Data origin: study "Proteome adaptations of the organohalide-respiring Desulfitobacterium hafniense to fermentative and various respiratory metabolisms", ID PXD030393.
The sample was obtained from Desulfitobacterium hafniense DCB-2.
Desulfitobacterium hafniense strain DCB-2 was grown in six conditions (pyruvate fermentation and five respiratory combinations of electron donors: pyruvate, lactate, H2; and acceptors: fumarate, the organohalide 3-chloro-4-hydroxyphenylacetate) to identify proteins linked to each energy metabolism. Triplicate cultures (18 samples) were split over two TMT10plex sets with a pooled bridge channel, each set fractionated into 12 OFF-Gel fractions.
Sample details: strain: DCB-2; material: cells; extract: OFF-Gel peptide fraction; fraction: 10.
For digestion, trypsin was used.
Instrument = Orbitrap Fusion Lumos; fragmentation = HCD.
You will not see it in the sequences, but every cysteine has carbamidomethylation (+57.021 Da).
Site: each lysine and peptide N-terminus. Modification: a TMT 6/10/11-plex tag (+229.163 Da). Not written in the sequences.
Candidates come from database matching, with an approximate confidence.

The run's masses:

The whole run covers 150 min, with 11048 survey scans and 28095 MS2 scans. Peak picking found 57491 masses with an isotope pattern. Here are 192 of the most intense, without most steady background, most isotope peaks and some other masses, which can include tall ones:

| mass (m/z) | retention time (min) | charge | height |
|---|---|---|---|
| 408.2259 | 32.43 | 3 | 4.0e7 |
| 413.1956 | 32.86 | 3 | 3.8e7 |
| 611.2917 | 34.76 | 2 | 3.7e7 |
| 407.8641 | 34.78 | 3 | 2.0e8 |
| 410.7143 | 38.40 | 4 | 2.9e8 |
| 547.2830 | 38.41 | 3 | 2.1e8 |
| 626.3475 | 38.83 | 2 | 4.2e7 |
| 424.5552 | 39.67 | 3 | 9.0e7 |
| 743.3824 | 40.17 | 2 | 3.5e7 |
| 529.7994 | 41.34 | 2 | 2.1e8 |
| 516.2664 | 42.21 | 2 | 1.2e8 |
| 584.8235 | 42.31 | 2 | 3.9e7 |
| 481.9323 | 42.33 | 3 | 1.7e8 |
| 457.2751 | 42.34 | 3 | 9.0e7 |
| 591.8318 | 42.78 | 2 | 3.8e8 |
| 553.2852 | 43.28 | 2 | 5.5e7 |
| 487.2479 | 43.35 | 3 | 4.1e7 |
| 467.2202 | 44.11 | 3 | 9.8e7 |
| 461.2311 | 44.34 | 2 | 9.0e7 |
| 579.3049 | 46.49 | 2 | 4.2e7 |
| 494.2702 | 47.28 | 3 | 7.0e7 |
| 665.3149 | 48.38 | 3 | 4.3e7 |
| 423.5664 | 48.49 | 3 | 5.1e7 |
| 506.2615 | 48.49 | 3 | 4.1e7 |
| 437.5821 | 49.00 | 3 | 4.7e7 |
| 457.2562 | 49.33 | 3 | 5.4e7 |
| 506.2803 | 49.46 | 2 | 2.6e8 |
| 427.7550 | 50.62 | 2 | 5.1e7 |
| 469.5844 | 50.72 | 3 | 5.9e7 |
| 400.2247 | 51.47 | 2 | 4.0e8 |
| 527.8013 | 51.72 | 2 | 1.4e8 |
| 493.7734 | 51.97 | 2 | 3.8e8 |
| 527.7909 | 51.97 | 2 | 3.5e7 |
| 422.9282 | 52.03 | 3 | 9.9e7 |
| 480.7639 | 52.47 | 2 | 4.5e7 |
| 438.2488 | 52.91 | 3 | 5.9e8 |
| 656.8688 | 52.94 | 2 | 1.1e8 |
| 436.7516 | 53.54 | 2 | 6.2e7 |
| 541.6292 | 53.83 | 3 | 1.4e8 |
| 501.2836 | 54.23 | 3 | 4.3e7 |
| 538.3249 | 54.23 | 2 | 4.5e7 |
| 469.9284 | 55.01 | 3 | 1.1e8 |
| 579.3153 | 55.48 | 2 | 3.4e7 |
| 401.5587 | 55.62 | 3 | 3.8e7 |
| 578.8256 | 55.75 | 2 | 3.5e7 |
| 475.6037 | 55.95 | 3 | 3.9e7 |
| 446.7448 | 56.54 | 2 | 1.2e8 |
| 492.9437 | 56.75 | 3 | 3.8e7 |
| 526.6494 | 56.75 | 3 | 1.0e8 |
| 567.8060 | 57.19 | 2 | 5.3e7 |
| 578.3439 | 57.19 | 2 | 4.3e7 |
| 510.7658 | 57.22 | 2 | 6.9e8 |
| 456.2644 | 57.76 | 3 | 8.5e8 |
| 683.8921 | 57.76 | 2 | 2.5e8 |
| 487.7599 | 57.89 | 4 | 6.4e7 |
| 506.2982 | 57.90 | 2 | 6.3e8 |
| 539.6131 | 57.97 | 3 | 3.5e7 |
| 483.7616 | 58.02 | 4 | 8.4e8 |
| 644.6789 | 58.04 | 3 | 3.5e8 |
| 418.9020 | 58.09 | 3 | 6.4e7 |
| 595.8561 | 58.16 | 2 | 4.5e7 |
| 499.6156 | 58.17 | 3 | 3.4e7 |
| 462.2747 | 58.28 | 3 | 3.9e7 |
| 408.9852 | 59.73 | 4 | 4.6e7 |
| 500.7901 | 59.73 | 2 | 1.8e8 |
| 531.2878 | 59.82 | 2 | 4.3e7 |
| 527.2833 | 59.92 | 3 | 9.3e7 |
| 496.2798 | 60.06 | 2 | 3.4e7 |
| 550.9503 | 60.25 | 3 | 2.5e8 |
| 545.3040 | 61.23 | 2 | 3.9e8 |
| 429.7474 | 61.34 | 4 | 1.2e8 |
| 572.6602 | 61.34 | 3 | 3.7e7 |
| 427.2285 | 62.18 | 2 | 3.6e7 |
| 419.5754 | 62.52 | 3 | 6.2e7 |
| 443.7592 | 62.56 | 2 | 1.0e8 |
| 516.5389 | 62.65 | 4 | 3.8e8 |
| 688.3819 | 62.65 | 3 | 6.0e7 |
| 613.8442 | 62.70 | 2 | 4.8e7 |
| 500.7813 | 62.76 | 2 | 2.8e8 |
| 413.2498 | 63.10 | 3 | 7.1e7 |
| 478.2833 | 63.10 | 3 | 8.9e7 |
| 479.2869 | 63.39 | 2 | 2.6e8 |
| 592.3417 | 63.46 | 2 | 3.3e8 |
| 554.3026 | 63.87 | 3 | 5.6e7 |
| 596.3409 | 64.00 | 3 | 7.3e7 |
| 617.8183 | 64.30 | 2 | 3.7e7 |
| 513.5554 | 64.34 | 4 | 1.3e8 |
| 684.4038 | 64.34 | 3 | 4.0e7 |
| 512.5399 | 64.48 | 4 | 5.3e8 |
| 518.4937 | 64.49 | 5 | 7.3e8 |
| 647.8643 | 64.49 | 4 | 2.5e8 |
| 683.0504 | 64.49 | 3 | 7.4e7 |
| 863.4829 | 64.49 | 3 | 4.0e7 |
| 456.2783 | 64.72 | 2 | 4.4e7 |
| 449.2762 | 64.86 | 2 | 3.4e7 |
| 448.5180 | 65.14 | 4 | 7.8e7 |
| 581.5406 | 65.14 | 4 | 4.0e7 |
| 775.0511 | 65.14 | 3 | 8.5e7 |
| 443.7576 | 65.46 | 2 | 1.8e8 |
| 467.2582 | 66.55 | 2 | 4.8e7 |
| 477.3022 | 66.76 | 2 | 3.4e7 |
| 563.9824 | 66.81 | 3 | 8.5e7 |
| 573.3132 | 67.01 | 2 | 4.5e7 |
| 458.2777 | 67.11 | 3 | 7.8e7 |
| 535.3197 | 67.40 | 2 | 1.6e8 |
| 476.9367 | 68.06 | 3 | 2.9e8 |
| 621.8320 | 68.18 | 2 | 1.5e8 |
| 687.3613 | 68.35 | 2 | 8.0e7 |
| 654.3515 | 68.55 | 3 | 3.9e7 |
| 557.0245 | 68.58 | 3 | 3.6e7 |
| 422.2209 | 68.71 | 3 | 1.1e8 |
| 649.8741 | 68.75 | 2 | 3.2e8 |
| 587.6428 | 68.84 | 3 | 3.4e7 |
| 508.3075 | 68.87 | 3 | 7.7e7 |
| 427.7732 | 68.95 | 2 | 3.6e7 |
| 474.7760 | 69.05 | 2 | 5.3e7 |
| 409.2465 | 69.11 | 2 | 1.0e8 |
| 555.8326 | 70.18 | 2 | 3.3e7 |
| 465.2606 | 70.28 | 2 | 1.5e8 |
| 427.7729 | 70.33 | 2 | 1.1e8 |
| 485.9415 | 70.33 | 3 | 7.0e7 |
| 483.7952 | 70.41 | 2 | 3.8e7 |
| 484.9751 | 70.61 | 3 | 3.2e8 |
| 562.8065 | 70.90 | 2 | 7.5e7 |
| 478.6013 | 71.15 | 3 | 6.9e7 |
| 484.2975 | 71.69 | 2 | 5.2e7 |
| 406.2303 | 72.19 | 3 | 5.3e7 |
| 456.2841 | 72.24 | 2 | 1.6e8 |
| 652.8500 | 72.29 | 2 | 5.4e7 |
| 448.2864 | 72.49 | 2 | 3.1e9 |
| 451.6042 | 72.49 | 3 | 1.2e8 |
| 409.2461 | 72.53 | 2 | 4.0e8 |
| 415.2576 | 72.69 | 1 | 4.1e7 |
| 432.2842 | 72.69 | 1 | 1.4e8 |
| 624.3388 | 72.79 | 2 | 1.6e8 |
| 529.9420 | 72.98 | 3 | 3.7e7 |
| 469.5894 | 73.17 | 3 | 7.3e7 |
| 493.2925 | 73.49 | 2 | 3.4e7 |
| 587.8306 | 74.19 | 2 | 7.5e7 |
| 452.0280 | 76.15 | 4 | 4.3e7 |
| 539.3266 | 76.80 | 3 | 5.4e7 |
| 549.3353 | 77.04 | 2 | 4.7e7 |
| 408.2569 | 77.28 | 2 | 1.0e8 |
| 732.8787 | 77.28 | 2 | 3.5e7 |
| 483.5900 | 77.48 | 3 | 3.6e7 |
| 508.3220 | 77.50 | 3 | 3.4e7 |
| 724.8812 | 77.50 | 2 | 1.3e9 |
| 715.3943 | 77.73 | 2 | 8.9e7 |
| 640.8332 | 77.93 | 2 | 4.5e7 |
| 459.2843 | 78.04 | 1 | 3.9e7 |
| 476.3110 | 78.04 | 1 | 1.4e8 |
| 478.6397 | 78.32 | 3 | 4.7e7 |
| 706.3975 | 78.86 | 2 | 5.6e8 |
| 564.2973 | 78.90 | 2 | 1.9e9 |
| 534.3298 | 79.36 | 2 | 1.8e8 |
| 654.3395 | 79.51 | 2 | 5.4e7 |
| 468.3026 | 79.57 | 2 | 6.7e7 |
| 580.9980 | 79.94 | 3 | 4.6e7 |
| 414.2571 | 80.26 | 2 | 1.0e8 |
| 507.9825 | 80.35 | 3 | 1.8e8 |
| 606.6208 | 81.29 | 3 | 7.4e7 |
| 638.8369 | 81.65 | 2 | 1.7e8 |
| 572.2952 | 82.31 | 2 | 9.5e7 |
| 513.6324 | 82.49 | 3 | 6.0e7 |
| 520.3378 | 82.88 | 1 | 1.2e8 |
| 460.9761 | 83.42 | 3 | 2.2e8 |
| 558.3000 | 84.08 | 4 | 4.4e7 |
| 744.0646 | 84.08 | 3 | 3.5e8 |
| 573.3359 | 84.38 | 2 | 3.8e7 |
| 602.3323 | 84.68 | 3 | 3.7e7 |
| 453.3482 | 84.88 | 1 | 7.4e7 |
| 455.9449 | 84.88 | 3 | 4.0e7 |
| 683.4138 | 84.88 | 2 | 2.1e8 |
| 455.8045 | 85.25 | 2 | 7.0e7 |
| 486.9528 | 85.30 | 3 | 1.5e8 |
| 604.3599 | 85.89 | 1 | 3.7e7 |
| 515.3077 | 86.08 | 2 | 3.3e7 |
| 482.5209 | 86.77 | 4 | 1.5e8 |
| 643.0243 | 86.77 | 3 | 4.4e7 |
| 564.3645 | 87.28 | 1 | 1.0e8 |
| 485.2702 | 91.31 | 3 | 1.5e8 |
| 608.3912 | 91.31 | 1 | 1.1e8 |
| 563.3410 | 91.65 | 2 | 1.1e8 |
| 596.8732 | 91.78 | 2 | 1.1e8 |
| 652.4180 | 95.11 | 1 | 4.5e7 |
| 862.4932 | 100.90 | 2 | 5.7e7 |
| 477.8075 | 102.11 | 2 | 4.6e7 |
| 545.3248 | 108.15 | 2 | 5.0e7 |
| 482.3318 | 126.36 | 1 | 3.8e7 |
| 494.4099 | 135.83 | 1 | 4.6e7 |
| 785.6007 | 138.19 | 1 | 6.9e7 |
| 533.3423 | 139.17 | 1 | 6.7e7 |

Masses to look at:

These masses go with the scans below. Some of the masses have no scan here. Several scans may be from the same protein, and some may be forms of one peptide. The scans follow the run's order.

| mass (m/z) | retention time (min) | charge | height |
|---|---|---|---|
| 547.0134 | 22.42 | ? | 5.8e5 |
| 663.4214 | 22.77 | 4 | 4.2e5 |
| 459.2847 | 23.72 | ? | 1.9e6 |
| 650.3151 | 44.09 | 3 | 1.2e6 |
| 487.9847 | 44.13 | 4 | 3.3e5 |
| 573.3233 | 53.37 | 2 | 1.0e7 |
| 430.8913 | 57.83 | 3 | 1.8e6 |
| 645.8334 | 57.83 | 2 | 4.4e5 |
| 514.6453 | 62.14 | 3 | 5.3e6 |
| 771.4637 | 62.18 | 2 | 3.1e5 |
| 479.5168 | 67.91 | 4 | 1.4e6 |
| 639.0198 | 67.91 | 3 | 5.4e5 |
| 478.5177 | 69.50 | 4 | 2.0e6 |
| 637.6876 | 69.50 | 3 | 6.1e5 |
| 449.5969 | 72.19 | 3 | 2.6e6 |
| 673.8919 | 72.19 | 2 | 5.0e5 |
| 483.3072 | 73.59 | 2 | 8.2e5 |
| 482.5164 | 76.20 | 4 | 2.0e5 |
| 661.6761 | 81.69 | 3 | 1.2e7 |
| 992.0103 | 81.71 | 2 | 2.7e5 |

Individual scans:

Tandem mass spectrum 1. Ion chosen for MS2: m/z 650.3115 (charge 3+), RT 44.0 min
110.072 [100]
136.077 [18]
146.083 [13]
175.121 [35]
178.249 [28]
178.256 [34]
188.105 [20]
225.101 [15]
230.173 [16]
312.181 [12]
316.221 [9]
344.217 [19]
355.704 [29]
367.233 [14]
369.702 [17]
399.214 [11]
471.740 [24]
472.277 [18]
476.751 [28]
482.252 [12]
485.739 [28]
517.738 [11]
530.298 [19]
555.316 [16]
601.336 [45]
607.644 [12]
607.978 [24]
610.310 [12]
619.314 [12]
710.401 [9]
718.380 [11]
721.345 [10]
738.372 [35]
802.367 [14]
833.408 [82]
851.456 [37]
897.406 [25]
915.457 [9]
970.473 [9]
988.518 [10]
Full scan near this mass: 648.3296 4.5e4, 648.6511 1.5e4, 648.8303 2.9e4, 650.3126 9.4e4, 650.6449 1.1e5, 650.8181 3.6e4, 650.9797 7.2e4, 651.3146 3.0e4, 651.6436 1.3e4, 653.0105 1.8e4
Putative peptide: NQM[Oxidation]YDHLQQM[Oxidation]SHR, probability 99%
Marked peaks: 175.121 is y1 | 312.181 is y2 | 399.214 is y3 | 802.367 is y6 | 915.457 is y7 | 344.217 is b1 | 472.277 is b2 | 619.314 is b3 | 897.406 is b5 | 517.738 is b6^2+ | 482.252 is y4-64 | 610.310 is y5-64 | 738.372 is y6-64 | 851.456 is y7-64 | 988.518 is y8-64 | 555.316 is b3-64 | 718.380 is b4-64 | 833.408 is b5-64 | 970.473 is b6-64 | 316.221 is a1 | 110.072 is imm H | 136.077 is imm Y | 230.173 is whole tag

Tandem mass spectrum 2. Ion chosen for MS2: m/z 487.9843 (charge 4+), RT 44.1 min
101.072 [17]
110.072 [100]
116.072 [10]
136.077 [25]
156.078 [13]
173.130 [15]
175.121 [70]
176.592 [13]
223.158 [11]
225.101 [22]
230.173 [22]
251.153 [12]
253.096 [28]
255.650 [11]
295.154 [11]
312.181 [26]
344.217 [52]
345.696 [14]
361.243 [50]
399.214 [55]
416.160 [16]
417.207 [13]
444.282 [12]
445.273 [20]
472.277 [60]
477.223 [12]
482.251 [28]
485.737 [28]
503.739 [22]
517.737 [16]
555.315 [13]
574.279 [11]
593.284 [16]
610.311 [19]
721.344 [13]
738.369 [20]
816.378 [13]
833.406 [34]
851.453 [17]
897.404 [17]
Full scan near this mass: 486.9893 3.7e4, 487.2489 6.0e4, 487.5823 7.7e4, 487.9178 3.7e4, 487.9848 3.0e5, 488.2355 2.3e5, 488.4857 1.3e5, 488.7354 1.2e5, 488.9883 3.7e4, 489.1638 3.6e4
Same neutral mass as scan 1, in a different charge state and at about the same time. Recurring here: that scan's b1, b2, b5, b6^2+, y1, y2 and y3.
Putative peptide: NQM[Oxidation]YDHLQQM[Oxidation]SHR, probability 99%
Marked peaks: 175.121 is y1 | 312.181 is y2 | 399.214 is y3 | 344.217 is b1 | 472.277 is b2 | 897.404 is b5 | 517.737 is b6^2+ | 574.279 is b7^2+ | 295.154 is y2-17 | 482.251 is y4-64 | 610.311 is y5-64 | 738.369 is y6-64 | 851.453 is y7-64 | 555.315 is b3-64 | 833.406 is b5-64 | 444.282 is a2 | 223.158 is internal-HL-28 | 225.101 is internal-SH | 251.153 is internal-HL | 253.096 is internal-DH | 416.160 is internal-YDH | 101.072 is imm Q | 110.072 is imm H | 136.077 is imm Y | 230.173 is whole tag

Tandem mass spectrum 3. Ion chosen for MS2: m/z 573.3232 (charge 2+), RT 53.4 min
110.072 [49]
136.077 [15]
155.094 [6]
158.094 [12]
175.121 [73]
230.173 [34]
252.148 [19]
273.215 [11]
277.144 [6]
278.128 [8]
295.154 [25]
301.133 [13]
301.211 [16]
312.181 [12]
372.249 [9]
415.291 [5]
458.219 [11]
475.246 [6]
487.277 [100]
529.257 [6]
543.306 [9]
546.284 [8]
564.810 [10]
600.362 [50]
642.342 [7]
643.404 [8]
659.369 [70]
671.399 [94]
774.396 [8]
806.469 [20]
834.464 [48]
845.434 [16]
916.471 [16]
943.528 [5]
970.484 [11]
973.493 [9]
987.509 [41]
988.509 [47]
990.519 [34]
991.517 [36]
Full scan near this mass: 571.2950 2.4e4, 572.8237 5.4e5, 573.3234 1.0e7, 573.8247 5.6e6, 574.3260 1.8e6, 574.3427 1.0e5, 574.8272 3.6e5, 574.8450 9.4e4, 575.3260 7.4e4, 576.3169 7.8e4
Putative peptide: AADIAYHR, probability 99%
Marked peaks: 175.121 is y1 | 312.181 is y2 | 475.246 is y3 | 546.284 is y4 | 659.369 is y5 | 774.396 is y6 | 845.434 is y7 | 301.211 is b1 | 372.249 is b2 | 487.277 is b3 | 600.362 is b4 | 671.399 is b5 | 834.464 is b6 | 158.094 is y1-17 | 295.154 is y2-17 | 458.219 is y3-17 | 529.257 is y4-17 | 642.342 is y5-17 | 273.215 is a1 | 643.404 is a5 | 806.469 is a6 | 564.810 is prec-17^2+ | 301.133 is internal-YH | 110.072 is imm H | 136.077 is imm Y | 230.173 is whole tag

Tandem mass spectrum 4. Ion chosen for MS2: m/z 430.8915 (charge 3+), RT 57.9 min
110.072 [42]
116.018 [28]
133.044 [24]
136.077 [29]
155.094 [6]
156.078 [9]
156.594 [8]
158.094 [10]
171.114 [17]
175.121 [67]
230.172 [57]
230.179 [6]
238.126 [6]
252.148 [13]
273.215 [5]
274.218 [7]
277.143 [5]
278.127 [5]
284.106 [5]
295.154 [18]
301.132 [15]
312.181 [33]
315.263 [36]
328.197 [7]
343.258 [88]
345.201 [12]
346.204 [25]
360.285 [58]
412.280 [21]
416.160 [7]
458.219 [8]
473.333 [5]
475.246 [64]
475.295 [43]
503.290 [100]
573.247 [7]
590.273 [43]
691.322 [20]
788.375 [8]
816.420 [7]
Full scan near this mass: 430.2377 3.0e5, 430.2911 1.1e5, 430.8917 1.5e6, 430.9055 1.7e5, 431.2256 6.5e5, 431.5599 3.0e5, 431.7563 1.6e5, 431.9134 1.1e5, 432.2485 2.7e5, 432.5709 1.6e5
Putative peptide: LCPTDYHR, probability 99%
Marked peaks: 175.121 is y1 | 312.181 is y2 | 156.594 is y2^2+ | 475.246 is y3 | 238.126 is y3^2+ | 590.273 is y4 | 691.322 is y5 | 788.375 is y6 | 343.258 is b1 | 503.290 is b2 | 816.420 is b5 | 158.094 is y1-17 | 295.154 is y2-17 | 458.219 is y3-17 | 573.247 is y4-17 | 315.263 is a1 | 475.295 is a2 | 301.132 is internal-YH | 416.160 is internal-DYH | 110.072 is imm H | 133.044 is imm C(cam) | 136.077 is imm Y | 230.172 is whole tag

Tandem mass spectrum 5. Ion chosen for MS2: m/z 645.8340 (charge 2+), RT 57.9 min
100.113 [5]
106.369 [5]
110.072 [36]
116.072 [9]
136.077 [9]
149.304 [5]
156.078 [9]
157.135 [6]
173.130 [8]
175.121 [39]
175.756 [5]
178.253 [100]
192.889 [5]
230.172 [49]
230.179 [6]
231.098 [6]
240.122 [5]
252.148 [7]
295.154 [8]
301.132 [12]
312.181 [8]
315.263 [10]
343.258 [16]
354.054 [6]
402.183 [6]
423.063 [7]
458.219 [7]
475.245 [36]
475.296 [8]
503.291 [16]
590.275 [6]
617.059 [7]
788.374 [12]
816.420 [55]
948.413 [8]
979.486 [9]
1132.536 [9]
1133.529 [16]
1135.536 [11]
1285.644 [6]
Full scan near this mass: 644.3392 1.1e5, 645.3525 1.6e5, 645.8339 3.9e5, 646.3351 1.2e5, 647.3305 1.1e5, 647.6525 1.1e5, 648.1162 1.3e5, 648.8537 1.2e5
Same neutral mass as scan 4, in a different charge state and at about the same time. The peaks in common include scan 4's b1, b2, b5, y1, y2, y3, y4 and y6.
Putative peptide: LCPTDYHR, probability 99%
Marked peaks: 175.121 is y1 | 312.181 is y2 | 475.245 is y3 | 590.275 is y4 | 788.374 is y6 | 948.413 is y7 | 343.258 is b1 | 503.291 is b2 | 816.420 is b5 | 979.486 is b6 | 295.154 is y2-17 | 458.219 is y3-17 | 315.263 is a1 | 475.296 is a2 | 301.132 is internal-YH | 110.072 is imm H | 136.077 is imm Y | 230.172 is whole tag

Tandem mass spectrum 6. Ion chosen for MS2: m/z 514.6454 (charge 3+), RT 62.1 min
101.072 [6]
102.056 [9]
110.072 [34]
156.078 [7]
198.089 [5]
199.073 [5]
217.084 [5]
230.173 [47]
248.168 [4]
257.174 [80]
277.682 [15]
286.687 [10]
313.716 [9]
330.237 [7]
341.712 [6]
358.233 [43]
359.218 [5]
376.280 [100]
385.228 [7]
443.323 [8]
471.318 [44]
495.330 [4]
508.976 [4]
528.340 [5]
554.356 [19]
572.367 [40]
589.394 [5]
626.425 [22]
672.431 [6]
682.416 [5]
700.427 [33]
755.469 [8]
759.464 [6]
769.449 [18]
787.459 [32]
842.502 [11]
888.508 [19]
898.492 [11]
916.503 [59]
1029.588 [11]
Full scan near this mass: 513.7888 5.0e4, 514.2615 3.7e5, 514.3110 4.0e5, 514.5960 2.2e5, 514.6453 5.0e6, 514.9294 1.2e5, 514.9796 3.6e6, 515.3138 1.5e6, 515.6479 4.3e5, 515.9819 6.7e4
Putative peptide: QITQSEIHK, probability 99%
Marked peaks: 376.280 is y1 | 257.174 is y2^2+ | 626.425 is y3 | 313.716 is y3^2+ | 755.469 is y4 | 842.502 is y5 | 358.233 is b1 | 471.318 is b2 | 572.367 is b3 | 700.427 is b4 | 787.459 is b5 | 916.503 is b6 | 1029.588 is b7 | 495.330 is y2-18 | 554.356 is b3-18 | 682.416 is b4-18 | 769.449 is b5-18 | 898.492 is b6-18 | 330.237 is a1 | 443.323 is a2 | 672.431 is a4 | 759.464 is a5 | 888.508 is a6 | 199.073 is internal-SE-18 | 217.084 is internal-SE | 101.072 is imm Q | 102.056 is imm E | 110.072 is imm H | 230.173 is whole tag

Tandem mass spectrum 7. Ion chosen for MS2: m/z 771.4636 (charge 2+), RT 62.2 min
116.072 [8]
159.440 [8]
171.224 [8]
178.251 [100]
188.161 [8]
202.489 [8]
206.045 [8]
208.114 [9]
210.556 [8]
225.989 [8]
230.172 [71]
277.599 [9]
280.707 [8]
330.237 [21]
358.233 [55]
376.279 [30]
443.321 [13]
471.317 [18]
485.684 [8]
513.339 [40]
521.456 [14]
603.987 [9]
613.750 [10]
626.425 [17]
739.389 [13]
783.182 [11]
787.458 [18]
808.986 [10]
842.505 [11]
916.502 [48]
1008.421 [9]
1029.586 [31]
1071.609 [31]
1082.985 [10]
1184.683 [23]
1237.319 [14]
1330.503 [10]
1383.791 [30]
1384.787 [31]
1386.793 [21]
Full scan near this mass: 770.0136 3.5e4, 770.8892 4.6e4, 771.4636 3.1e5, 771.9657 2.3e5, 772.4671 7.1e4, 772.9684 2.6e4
The same neutral mass as scan 6, in a different charge state and at about the same time. The peaks in common include that scan's b1, b2, b5, b6, b7, y1, y3 and y5.
Putative peptide: QITQSEIHK, probability 99%
Marked peaks: 376.279 is y1 | 513.339 is y2 | 626.425 is y3 | 842.505 is y5 | 1071.609 is y7 | 358.233 is b1 | 471.317 is b2 | 787.458 is b5 | 916.502 is b6 | 1029.586 is b7 | 330.237 is a1 | 443.321 is a2 | 230.172 is whole tag

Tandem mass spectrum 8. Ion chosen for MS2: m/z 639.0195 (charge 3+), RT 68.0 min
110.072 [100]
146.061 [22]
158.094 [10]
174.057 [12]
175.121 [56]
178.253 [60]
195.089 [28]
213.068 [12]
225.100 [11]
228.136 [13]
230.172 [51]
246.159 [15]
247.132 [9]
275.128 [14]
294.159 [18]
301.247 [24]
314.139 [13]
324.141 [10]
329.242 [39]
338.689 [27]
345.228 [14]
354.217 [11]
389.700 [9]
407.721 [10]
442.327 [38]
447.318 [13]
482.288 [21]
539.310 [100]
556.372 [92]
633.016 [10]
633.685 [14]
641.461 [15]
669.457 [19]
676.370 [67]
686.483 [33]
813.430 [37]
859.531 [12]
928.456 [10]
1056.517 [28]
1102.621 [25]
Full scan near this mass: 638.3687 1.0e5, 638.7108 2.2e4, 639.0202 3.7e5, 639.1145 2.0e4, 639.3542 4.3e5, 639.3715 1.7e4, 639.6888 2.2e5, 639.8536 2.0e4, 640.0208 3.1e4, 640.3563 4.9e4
Putative peptide: VINIW[Trp->Kynurenin]GADHHGHVAR, probability 90%
Marked peaks: 175.121 is y1 | 246.159 is y2 | 345.228 is y3 | 482.288 is y4 | 539.310 is y5 | 676.370 is y6 | 338.689 is y6^2+ | 813.430 is y7 | 928.456 is y8 | 1056.517 is y10 | 329.242 is b1 | 442.327 is b2 | 556.372 is b3 | 669.457 is b4 | 859.531 is b5 | 1102.621 is b8 | 158.094 is y1-17 | 301.247 is a1 | 641.461 is a4 | 633.016 is prec-18^3+ | 195.089 is internal-HG | 228.136 is internal-IN | 247.132 is internal-HH-28 | 275.128 is internal-HH | 294.159 is internal-GHV | 110.072 is imm H | 230.172 is whole tag

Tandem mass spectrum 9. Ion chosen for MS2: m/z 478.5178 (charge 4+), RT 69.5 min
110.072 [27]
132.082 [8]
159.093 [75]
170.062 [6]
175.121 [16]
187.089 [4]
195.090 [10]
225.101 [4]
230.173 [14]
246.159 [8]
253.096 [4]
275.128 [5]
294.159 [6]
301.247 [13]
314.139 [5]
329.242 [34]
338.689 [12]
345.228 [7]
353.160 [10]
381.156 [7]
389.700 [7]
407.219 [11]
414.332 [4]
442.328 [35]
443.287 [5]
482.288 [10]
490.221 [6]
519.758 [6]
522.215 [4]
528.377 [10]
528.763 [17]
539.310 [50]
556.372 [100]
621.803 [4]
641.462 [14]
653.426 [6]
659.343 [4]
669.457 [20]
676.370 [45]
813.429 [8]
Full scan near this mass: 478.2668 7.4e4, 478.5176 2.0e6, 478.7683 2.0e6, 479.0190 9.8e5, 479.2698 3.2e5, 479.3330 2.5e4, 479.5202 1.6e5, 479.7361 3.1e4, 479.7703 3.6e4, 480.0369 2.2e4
Relative to scan 8, the neutral mass is about 3.99 Da lighter. The peaks in common include scan 8's y1, y2, y3, y4, y5, y6, y6^2+ and y7.
Putative peptide: VINIWGADHHGHVAR, probability 99%
Marked peaks: 175.121 is y1 | 246.159 is y2 | 345.228 is y3 | 482.288 is y4 | 539.310 is y5 | 676.370 is y6 | 338.689 is y6^2+ | 813.429 is y7 | 407.219 is y7^2+ | 528.763 is y10^2+ | 621.803 is y11^2+ | 329.242 is b1 | 442.328 is b2 | 556.372 is b3 | 669.457 is b4 | 659.343 is y6-17 | 519.758 is y10-18^2+ | 301.247 is a1 | 414.332 is a2 | 528.377 is a3 | 641.462 is a4 | 195.090 is internal-HG | 225.101 is internal-DH-28 | 253.096 is internal-DH | 275.128 is internal-HH | 294.159 is internal-GHV | 381.156 is internal-GADH | 110.072 is imm H | 159.093 is imm W | 230.173 is whole tag

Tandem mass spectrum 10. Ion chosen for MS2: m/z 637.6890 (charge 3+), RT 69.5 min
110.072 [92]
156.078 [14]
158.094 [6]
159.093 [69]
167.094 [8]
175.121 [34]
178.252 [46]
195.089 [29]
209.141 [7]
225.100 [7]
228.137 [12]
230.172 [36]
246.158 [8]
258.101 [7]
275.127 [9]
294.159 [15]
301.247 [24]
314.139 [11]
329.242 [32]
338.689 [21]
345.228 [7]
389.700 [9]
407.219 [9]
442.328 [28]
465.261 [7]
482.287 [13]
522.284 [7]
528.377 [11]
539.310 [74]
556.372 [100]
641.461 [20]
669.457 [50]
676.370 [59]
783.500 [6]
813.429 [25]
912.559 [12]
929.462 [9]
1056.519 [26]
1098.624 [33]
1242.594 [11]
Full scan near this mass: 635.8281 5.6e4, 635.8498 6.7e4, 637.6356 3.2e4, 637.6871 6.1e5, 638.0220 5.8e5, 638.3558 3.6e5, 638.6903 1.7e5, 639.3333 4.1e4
Same neutral mass as scan 9, at another charge and at about the same time. Shared peaks include scan 9's y2, y3, y4, y5, y6, y6^2+, y7 and y7^2+.
Putative peptide: VINIWGADHHGHVAR, probability 99%
Marked peaks: 175.121 is y1 | 246.158 is y2 | 345.228 is y3 | 482.287 is y4 | 539.310 is y5 | 676.370 is y6 | 338.689 is y6^2+ | 813.429 is y7 | 407.219 is y7^2+ | 1056.519 is y10 | 1242.594 is y11 | 329.242 is b1 | 442.328 is b2 | 556.372 is b3 | 669.457 is b4 | 912.559 is b6 | 1098.624 is b8 | 158.094 is y1-17 | 465.261 is y4-17 | 522.284 is y5-17 | 301.247 is a1 | 528.377 is a3 | 641.461 is a4 | 167.094 is internal-HG-28 | 195.089 is internal-HG | 228.137 is internal-IN | 275.127 is internal-HH | 294.159 is internal-GHV | 110.072 is imm H | 159.093 is imm W | 230.172 is whole tag

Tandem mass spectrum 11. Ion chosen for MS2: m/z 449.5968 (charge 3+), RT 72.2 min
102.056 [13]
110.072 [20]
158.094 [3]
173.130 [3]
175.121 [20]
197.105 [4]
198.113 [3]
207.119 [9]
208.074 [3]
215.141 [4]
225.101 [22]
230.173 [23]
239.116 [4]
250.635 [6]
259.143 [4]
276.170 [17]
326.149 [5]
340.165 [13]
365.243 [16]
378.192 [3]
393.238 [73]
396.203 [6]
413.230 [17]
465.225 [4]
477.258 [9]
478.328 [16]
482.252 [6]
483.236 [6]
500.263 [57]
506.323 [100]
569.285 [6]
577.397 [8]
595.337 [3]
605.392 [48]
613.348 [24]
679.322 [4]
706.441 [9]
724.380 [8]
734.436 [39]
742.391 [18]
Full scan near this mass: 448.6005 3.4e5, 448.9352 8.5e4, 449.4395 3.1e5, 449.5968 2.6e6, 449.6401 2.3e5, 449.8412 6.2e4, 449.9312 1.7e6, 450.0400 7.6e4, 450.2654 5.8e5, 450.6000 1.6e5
Putative peptide: YLVEISHTR, probability 99%
Marked peaks: 175.121 is y1 | 276.170 is y2 | 413.230 is y3 | 207.119 is y3^2+ | 500.263 is y4 | 250.635 is y4^2+ | 613.348 is y5 | 742.391 is y6 | 393.238 is b1 | 506.323 is b2 | 605.392 is b3 | 734.436 is b4 | 158.094 is y1-17 | 259.143 is y2-17 | 396.203 is y3-17 | 198.113 is y3-18^2+ | 482.252 is y4-18 | 483.236 is y4-17 | 595.337 is y5-18 | 724.380 is y6-18 | 365.243 is a1 | 478.328 is a2 | 577.397 is a3 | 706.441 is a4 | 197.105 is internal-SH-28 | 225.101 is internal-SH | 239.116 is internal-HT | 326.149 is internal-SHT | 102.056 is imm E | 110.072 is imm H | 230.173 is whole tag

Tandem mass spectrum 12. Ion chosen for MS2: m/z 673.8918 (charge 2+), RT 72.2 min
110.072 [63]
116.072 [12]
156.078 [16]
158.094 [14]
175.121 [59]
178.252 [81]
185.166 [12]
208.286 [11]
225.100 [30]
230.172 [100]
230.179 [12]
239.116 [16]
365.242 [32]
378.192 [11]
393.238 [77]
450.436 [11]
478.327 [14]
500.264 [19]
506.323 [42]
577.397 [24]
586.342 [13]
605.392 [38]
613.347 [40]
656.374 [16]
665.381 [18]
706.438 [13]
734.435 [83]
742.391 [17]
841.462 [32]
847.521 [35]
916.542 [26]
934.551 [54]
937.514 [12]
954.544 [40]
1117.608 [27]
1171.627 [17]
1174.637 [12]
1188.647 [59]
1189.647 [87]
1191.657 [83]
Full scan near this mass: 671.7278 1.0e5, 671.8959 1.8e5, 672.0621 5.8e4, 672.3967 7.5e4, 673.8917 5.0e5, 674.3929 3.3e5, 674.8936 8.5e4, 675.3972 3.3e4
The same neutral mass as scan 11, in a different charge state and at about the same time. Recurring here: scan 11's b1, b2, b3, b4, y1, y4, y5 and y6.
Putative peptide: YLVEISHTR, probability 99%
Marked peaks: 175.121 is y1 | 500.264 is y4 | 613.347 is y5 | 742.391 is y6 | 841.462 is y7 | 954.544 is y8 | 393.238 is b1 | 506.323 is b2 | 605.392 is b3 | 734.435 is b4 | 847.521 is b5 | 934.551 is b6 | 158.094 is y1-17 | 937.514 is y8-17 | 916.542 is b6-18 | 365.242 is a1 | 478.327 is a2 | 577.397 is a3 | 706.438 is a4 | 665.381 is prec-17^2+ | 225.100 is internal-SH | 239.116 is internal-HT | 110.072 is imm H | 230.172 is whole tag

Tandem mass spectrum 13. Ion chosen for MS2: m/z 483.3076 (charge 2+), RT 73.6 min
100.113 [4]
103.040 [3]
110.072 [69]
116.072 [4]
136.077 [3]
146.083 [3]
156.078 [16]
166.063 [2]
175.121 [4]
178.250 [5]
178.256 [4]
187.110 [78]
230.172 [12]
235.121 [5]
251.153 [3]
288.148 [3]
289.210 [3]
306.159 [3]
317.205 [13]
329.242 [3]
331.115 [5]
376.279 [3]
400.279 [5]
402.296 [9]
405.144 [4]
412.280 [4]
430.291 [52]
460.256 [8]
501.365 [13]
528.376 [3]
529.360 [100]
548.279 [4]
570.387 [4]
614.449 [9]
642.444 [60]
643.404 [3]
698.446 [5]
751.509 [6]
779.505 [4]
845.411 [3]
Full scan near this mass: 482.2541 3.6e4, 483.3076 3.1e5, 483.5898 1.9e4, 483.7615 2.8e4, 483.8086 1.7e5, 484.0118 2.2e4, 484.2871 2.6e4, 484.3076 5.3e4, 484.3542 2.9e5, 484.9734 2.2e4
Putative peptide: SLVIHPA, probability 90%
Marked peaks: 187.110 is y2 | 317.205 is b1 | 430.291 is b2 | 529.360 is b3 | 642.444 is b4 | 779.505 is b5 | 306.159 is y3-18 | 412.280 is b2-18 | 289.210 is a1 | 402.296 is a2 | 501.365 is a3 | 614.449 is a4 | 751.509 is a5 | 235.121 is internal-HP | 251.153 is internal-IH | 110.072 is imm H | 230.172 is whole tag

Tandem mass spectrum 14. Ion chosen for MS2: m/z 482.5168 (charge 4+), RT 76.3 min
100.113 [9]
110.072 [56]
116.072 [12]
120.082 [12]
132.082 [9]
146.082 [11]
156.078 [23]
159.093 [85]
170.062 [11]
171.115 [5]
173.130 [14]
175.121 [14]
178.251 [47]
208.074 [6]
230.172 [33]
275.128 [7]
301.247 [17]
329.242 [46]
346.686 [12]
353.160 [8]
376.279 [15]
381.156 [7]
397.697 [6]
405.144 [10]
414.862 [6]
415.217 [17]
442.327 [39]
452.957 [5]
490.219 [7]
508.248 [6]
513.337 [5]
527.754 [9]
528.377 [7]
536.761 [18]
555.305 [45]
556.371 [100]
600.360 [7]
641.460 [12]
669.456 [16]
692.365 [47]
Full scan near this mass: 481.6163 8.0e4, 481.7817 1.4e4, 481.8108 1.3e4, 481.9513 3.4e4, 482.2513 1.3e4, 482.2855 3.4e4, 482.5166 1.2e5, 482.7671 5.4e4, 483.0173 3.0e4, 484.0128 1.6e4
Against scan 10, this peptide measures about 15.99 Da heavier. Recurring here: that scan's b1, b2, b3, b4 and y1. Moved by the same mass, divided by the ion's charge: that scan's y5 to 555.305, y6 to 692.365, y6^2+ to 346.686, y7^2+ to 415.217.
Putative peptide: VINIWGADHHGH[Oxidation]VAR, probability 70%; or something else, probability 30%
Marked peaks: 175.121 is y1 | 555.305 is y5 | 692.365 is y6 | 346.686 is y6^2+ | 415.217 is y7^2+ | 508.248 is y9^2+ | 536.761 is y10^2+ | 329.242 is b1 | 442.327 is b2 | 556.371 is b3 | 669.456 is b4 | 527.754 is y10-18^2+ | 301.247 is a1 | 528.377 is a3 | 641.460 is a4 | 171.115 is internal-VA | 275.128 is internal-HH | 381.156 is internal-GADH | 110.072 is imm H | 159.093 is imm W | 230.172 is whole tag

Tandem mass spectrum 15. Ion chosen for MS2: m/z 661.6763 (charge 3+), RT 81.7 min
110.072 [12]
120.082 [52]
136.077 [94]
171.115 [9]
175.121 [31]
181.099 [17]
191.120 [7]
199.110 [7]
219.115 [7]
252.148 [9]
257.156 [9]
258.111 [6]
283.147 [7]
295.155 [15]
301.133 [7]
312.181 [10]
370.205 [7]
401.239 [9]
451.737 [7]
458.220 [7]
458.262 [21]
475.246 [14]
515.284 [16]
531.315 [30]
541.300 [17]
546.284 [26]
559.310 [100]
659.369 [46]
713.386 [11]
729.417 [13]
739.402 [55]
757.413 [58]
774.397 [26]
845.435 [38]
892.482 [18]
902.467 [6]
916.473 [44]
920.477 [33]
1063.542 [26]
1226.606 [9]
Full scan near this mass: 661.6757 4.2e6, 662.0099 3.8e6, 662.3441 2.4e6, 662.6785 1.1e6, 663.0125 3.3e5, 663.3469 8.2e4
Against scan 3, this peptide measures about 837.38 Da heavier. Shared peaks include that scan's y1, y2, y3, y4, y5, y6 and y7.
Putative peptide: GNGTPTYFAADIAYHR, probability 99%
Marked peaks: 175.121 is y1 | 312.181 is y2 | 475.246 is y3 | 546.284 is y4 | 659.369 is y5 | 774.397 is y6 | 845.435 is y7 | 916.473 is y8 | 1063.542 is y9 | 1226.606 is y10 | 401.239 is b2 | 458.262 is b3 | 559.310 is b4 | 757.413 is b6 | 920.477 is b7 | 295.155 is y2-17 | 458.220 is y3-17 | 541.300 is b4-18 | 739.402 is b6-18 | 902.467 is b7-18 | 531.315 is a4 | 729.417 is a6 | 892.482 is a7 | 171.115 is internal-TP-28 | 181.099 is internal-TP-18 | 191.120 is internal-FA-28 | 199.110 is internal-TP | 219.115 is internal-FA | 258.111 is internal-AAD | 301.133 is internal-YH | 110.072 is imm H | 120.082 is imm F | 136.077 is imm Y

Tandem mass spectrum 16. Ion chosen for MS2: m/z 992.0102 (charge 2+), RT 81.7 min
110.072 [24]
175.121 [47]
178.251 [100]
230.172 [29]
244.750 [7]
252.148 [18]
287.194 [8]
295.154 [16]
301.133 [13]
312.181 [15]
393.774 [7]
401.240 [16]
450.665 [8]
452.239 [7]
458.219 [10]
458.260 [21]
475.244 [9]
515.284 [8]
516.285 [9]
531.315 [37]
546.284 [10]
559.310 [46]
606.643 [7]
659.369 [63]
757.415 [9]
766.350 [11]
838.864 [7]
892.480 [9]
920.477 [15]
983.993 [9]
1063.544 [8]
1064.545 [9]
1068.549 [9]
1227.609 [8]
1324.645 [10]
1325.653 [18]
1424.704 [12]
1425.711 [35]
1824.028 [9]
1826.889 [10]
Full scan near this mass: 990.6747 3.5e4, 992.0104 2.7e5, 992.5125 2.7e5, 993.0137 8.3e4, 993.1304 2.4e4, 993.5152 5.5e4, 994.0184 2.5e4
The same neutral mass as scan 15, at another charge and at about the same time. Shared peaks include that scan's b6, b7, y1, y2, y3, y4, y5 and y9.
Putative peptide: GNGTPTYFAADIAYHR, probability 99%
Marked peaks: 175.121 is y1 | 312.181 is y2 | 475.244 is y3 | 546.284 is y4 | 659.369 is y5 | 1063.544 is y9 | 1424.704 is y12 | 287.194 is b1 | 401.240 is b2 | 458.260 is b3 | 559.310 is b4 | 757.415 is b6 | 920.477 is b7 | 1324.645 is b11 | 295.154 is y2-17 | 458.219 is y3-17 | 531.315 is a4 | 892.480 is a7 | 301.133 is internal-YH | 110.072 is imm H | 230.172 is whole tag | 1064.545 is y9 M+1

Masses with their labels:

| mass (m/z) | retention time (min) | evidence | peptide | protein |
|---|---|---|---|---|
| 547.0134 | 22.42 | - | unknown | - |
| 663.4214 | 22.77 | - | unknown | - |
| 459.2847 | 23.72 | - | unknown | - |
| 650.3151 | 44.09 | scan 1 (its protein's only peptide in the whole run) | NQM[Oxidation]YDHLQQM[Oxidation]SHR | ABC transporter related (B8FT96) (rests on one peptide) |
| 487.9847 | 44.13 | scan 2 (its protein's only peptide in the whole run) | NQM[Oxidation]YDHLQQM[Oxidation]SHR | ABC transporter related (B8FT96) (rests on one peptide) |
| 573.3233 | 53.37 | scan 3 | AADIAYHR | argS |
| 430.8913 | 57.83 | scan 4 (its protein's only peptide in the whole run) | LCPTDYHR | psd (rests on one peptide) |
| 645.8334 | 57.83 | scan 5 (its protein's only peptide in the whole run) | LCPTDYHR | psd (rests on one peptide) |
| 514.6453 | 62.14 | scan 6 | QITQSEIHK | Transcriptional regulator, LysR family (B8FQH9) |
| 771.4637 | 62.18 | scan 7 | QITQSEIHK | Transcriptional regulator, LysR family (B8FQH9) |
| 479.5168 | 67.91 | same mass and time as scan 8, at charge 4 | VINIW[Trp->Kynurenin]GADHHGHVAR | argS |
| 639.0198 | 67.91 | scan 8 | VINIW[Trp->Kynurenin]GADHHGHVAR | argS |
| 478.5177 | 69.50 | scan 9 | VINIWGADHHGHVAR | argS |
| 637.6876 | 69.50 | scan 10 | VINIWGADHHGHVAR | argS |
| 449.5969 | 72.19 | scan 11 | YLVEISHTR | Transcriptional regulator, LysR family (B8FQH9) |
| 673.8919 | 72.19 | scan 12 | YLVEISHTR | Transcriptional regulator, LysR family (B8FQH9) |
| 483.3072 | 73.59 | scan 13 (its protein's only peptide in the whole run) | SLVIHPA | O-acetylhomoserine/O-acetylserine sulfhydrylase (B8G0Z0) (rests on one peptide) |
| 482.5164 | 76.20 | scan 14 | VINIWGADHHGH[Oxidation]VAR (uncertain) | argS, if the peptide is right |
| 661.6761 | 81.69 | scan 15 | GNGTPTYFAADIAYHR | argS |
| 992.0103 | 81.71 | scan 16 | GNGTPTYFAADIAYHR | argS |

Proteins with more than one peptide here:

- Scans 3, 8, 9, 10, 15 and 16: 3 peptides of Arginine--tRNA ligase (argS, B8FZ89). These scans cover residues 313-328 and 338-352 of its 561 residues. Scan 14 may belong here too.
- Scans 6, 7, 11 and 12: 2 peptides of Transcriptional regulator, LysR family (Dhaf_1826, B8FQH9). These scans cover residues 8-16 and 192-200 of its 327 residues.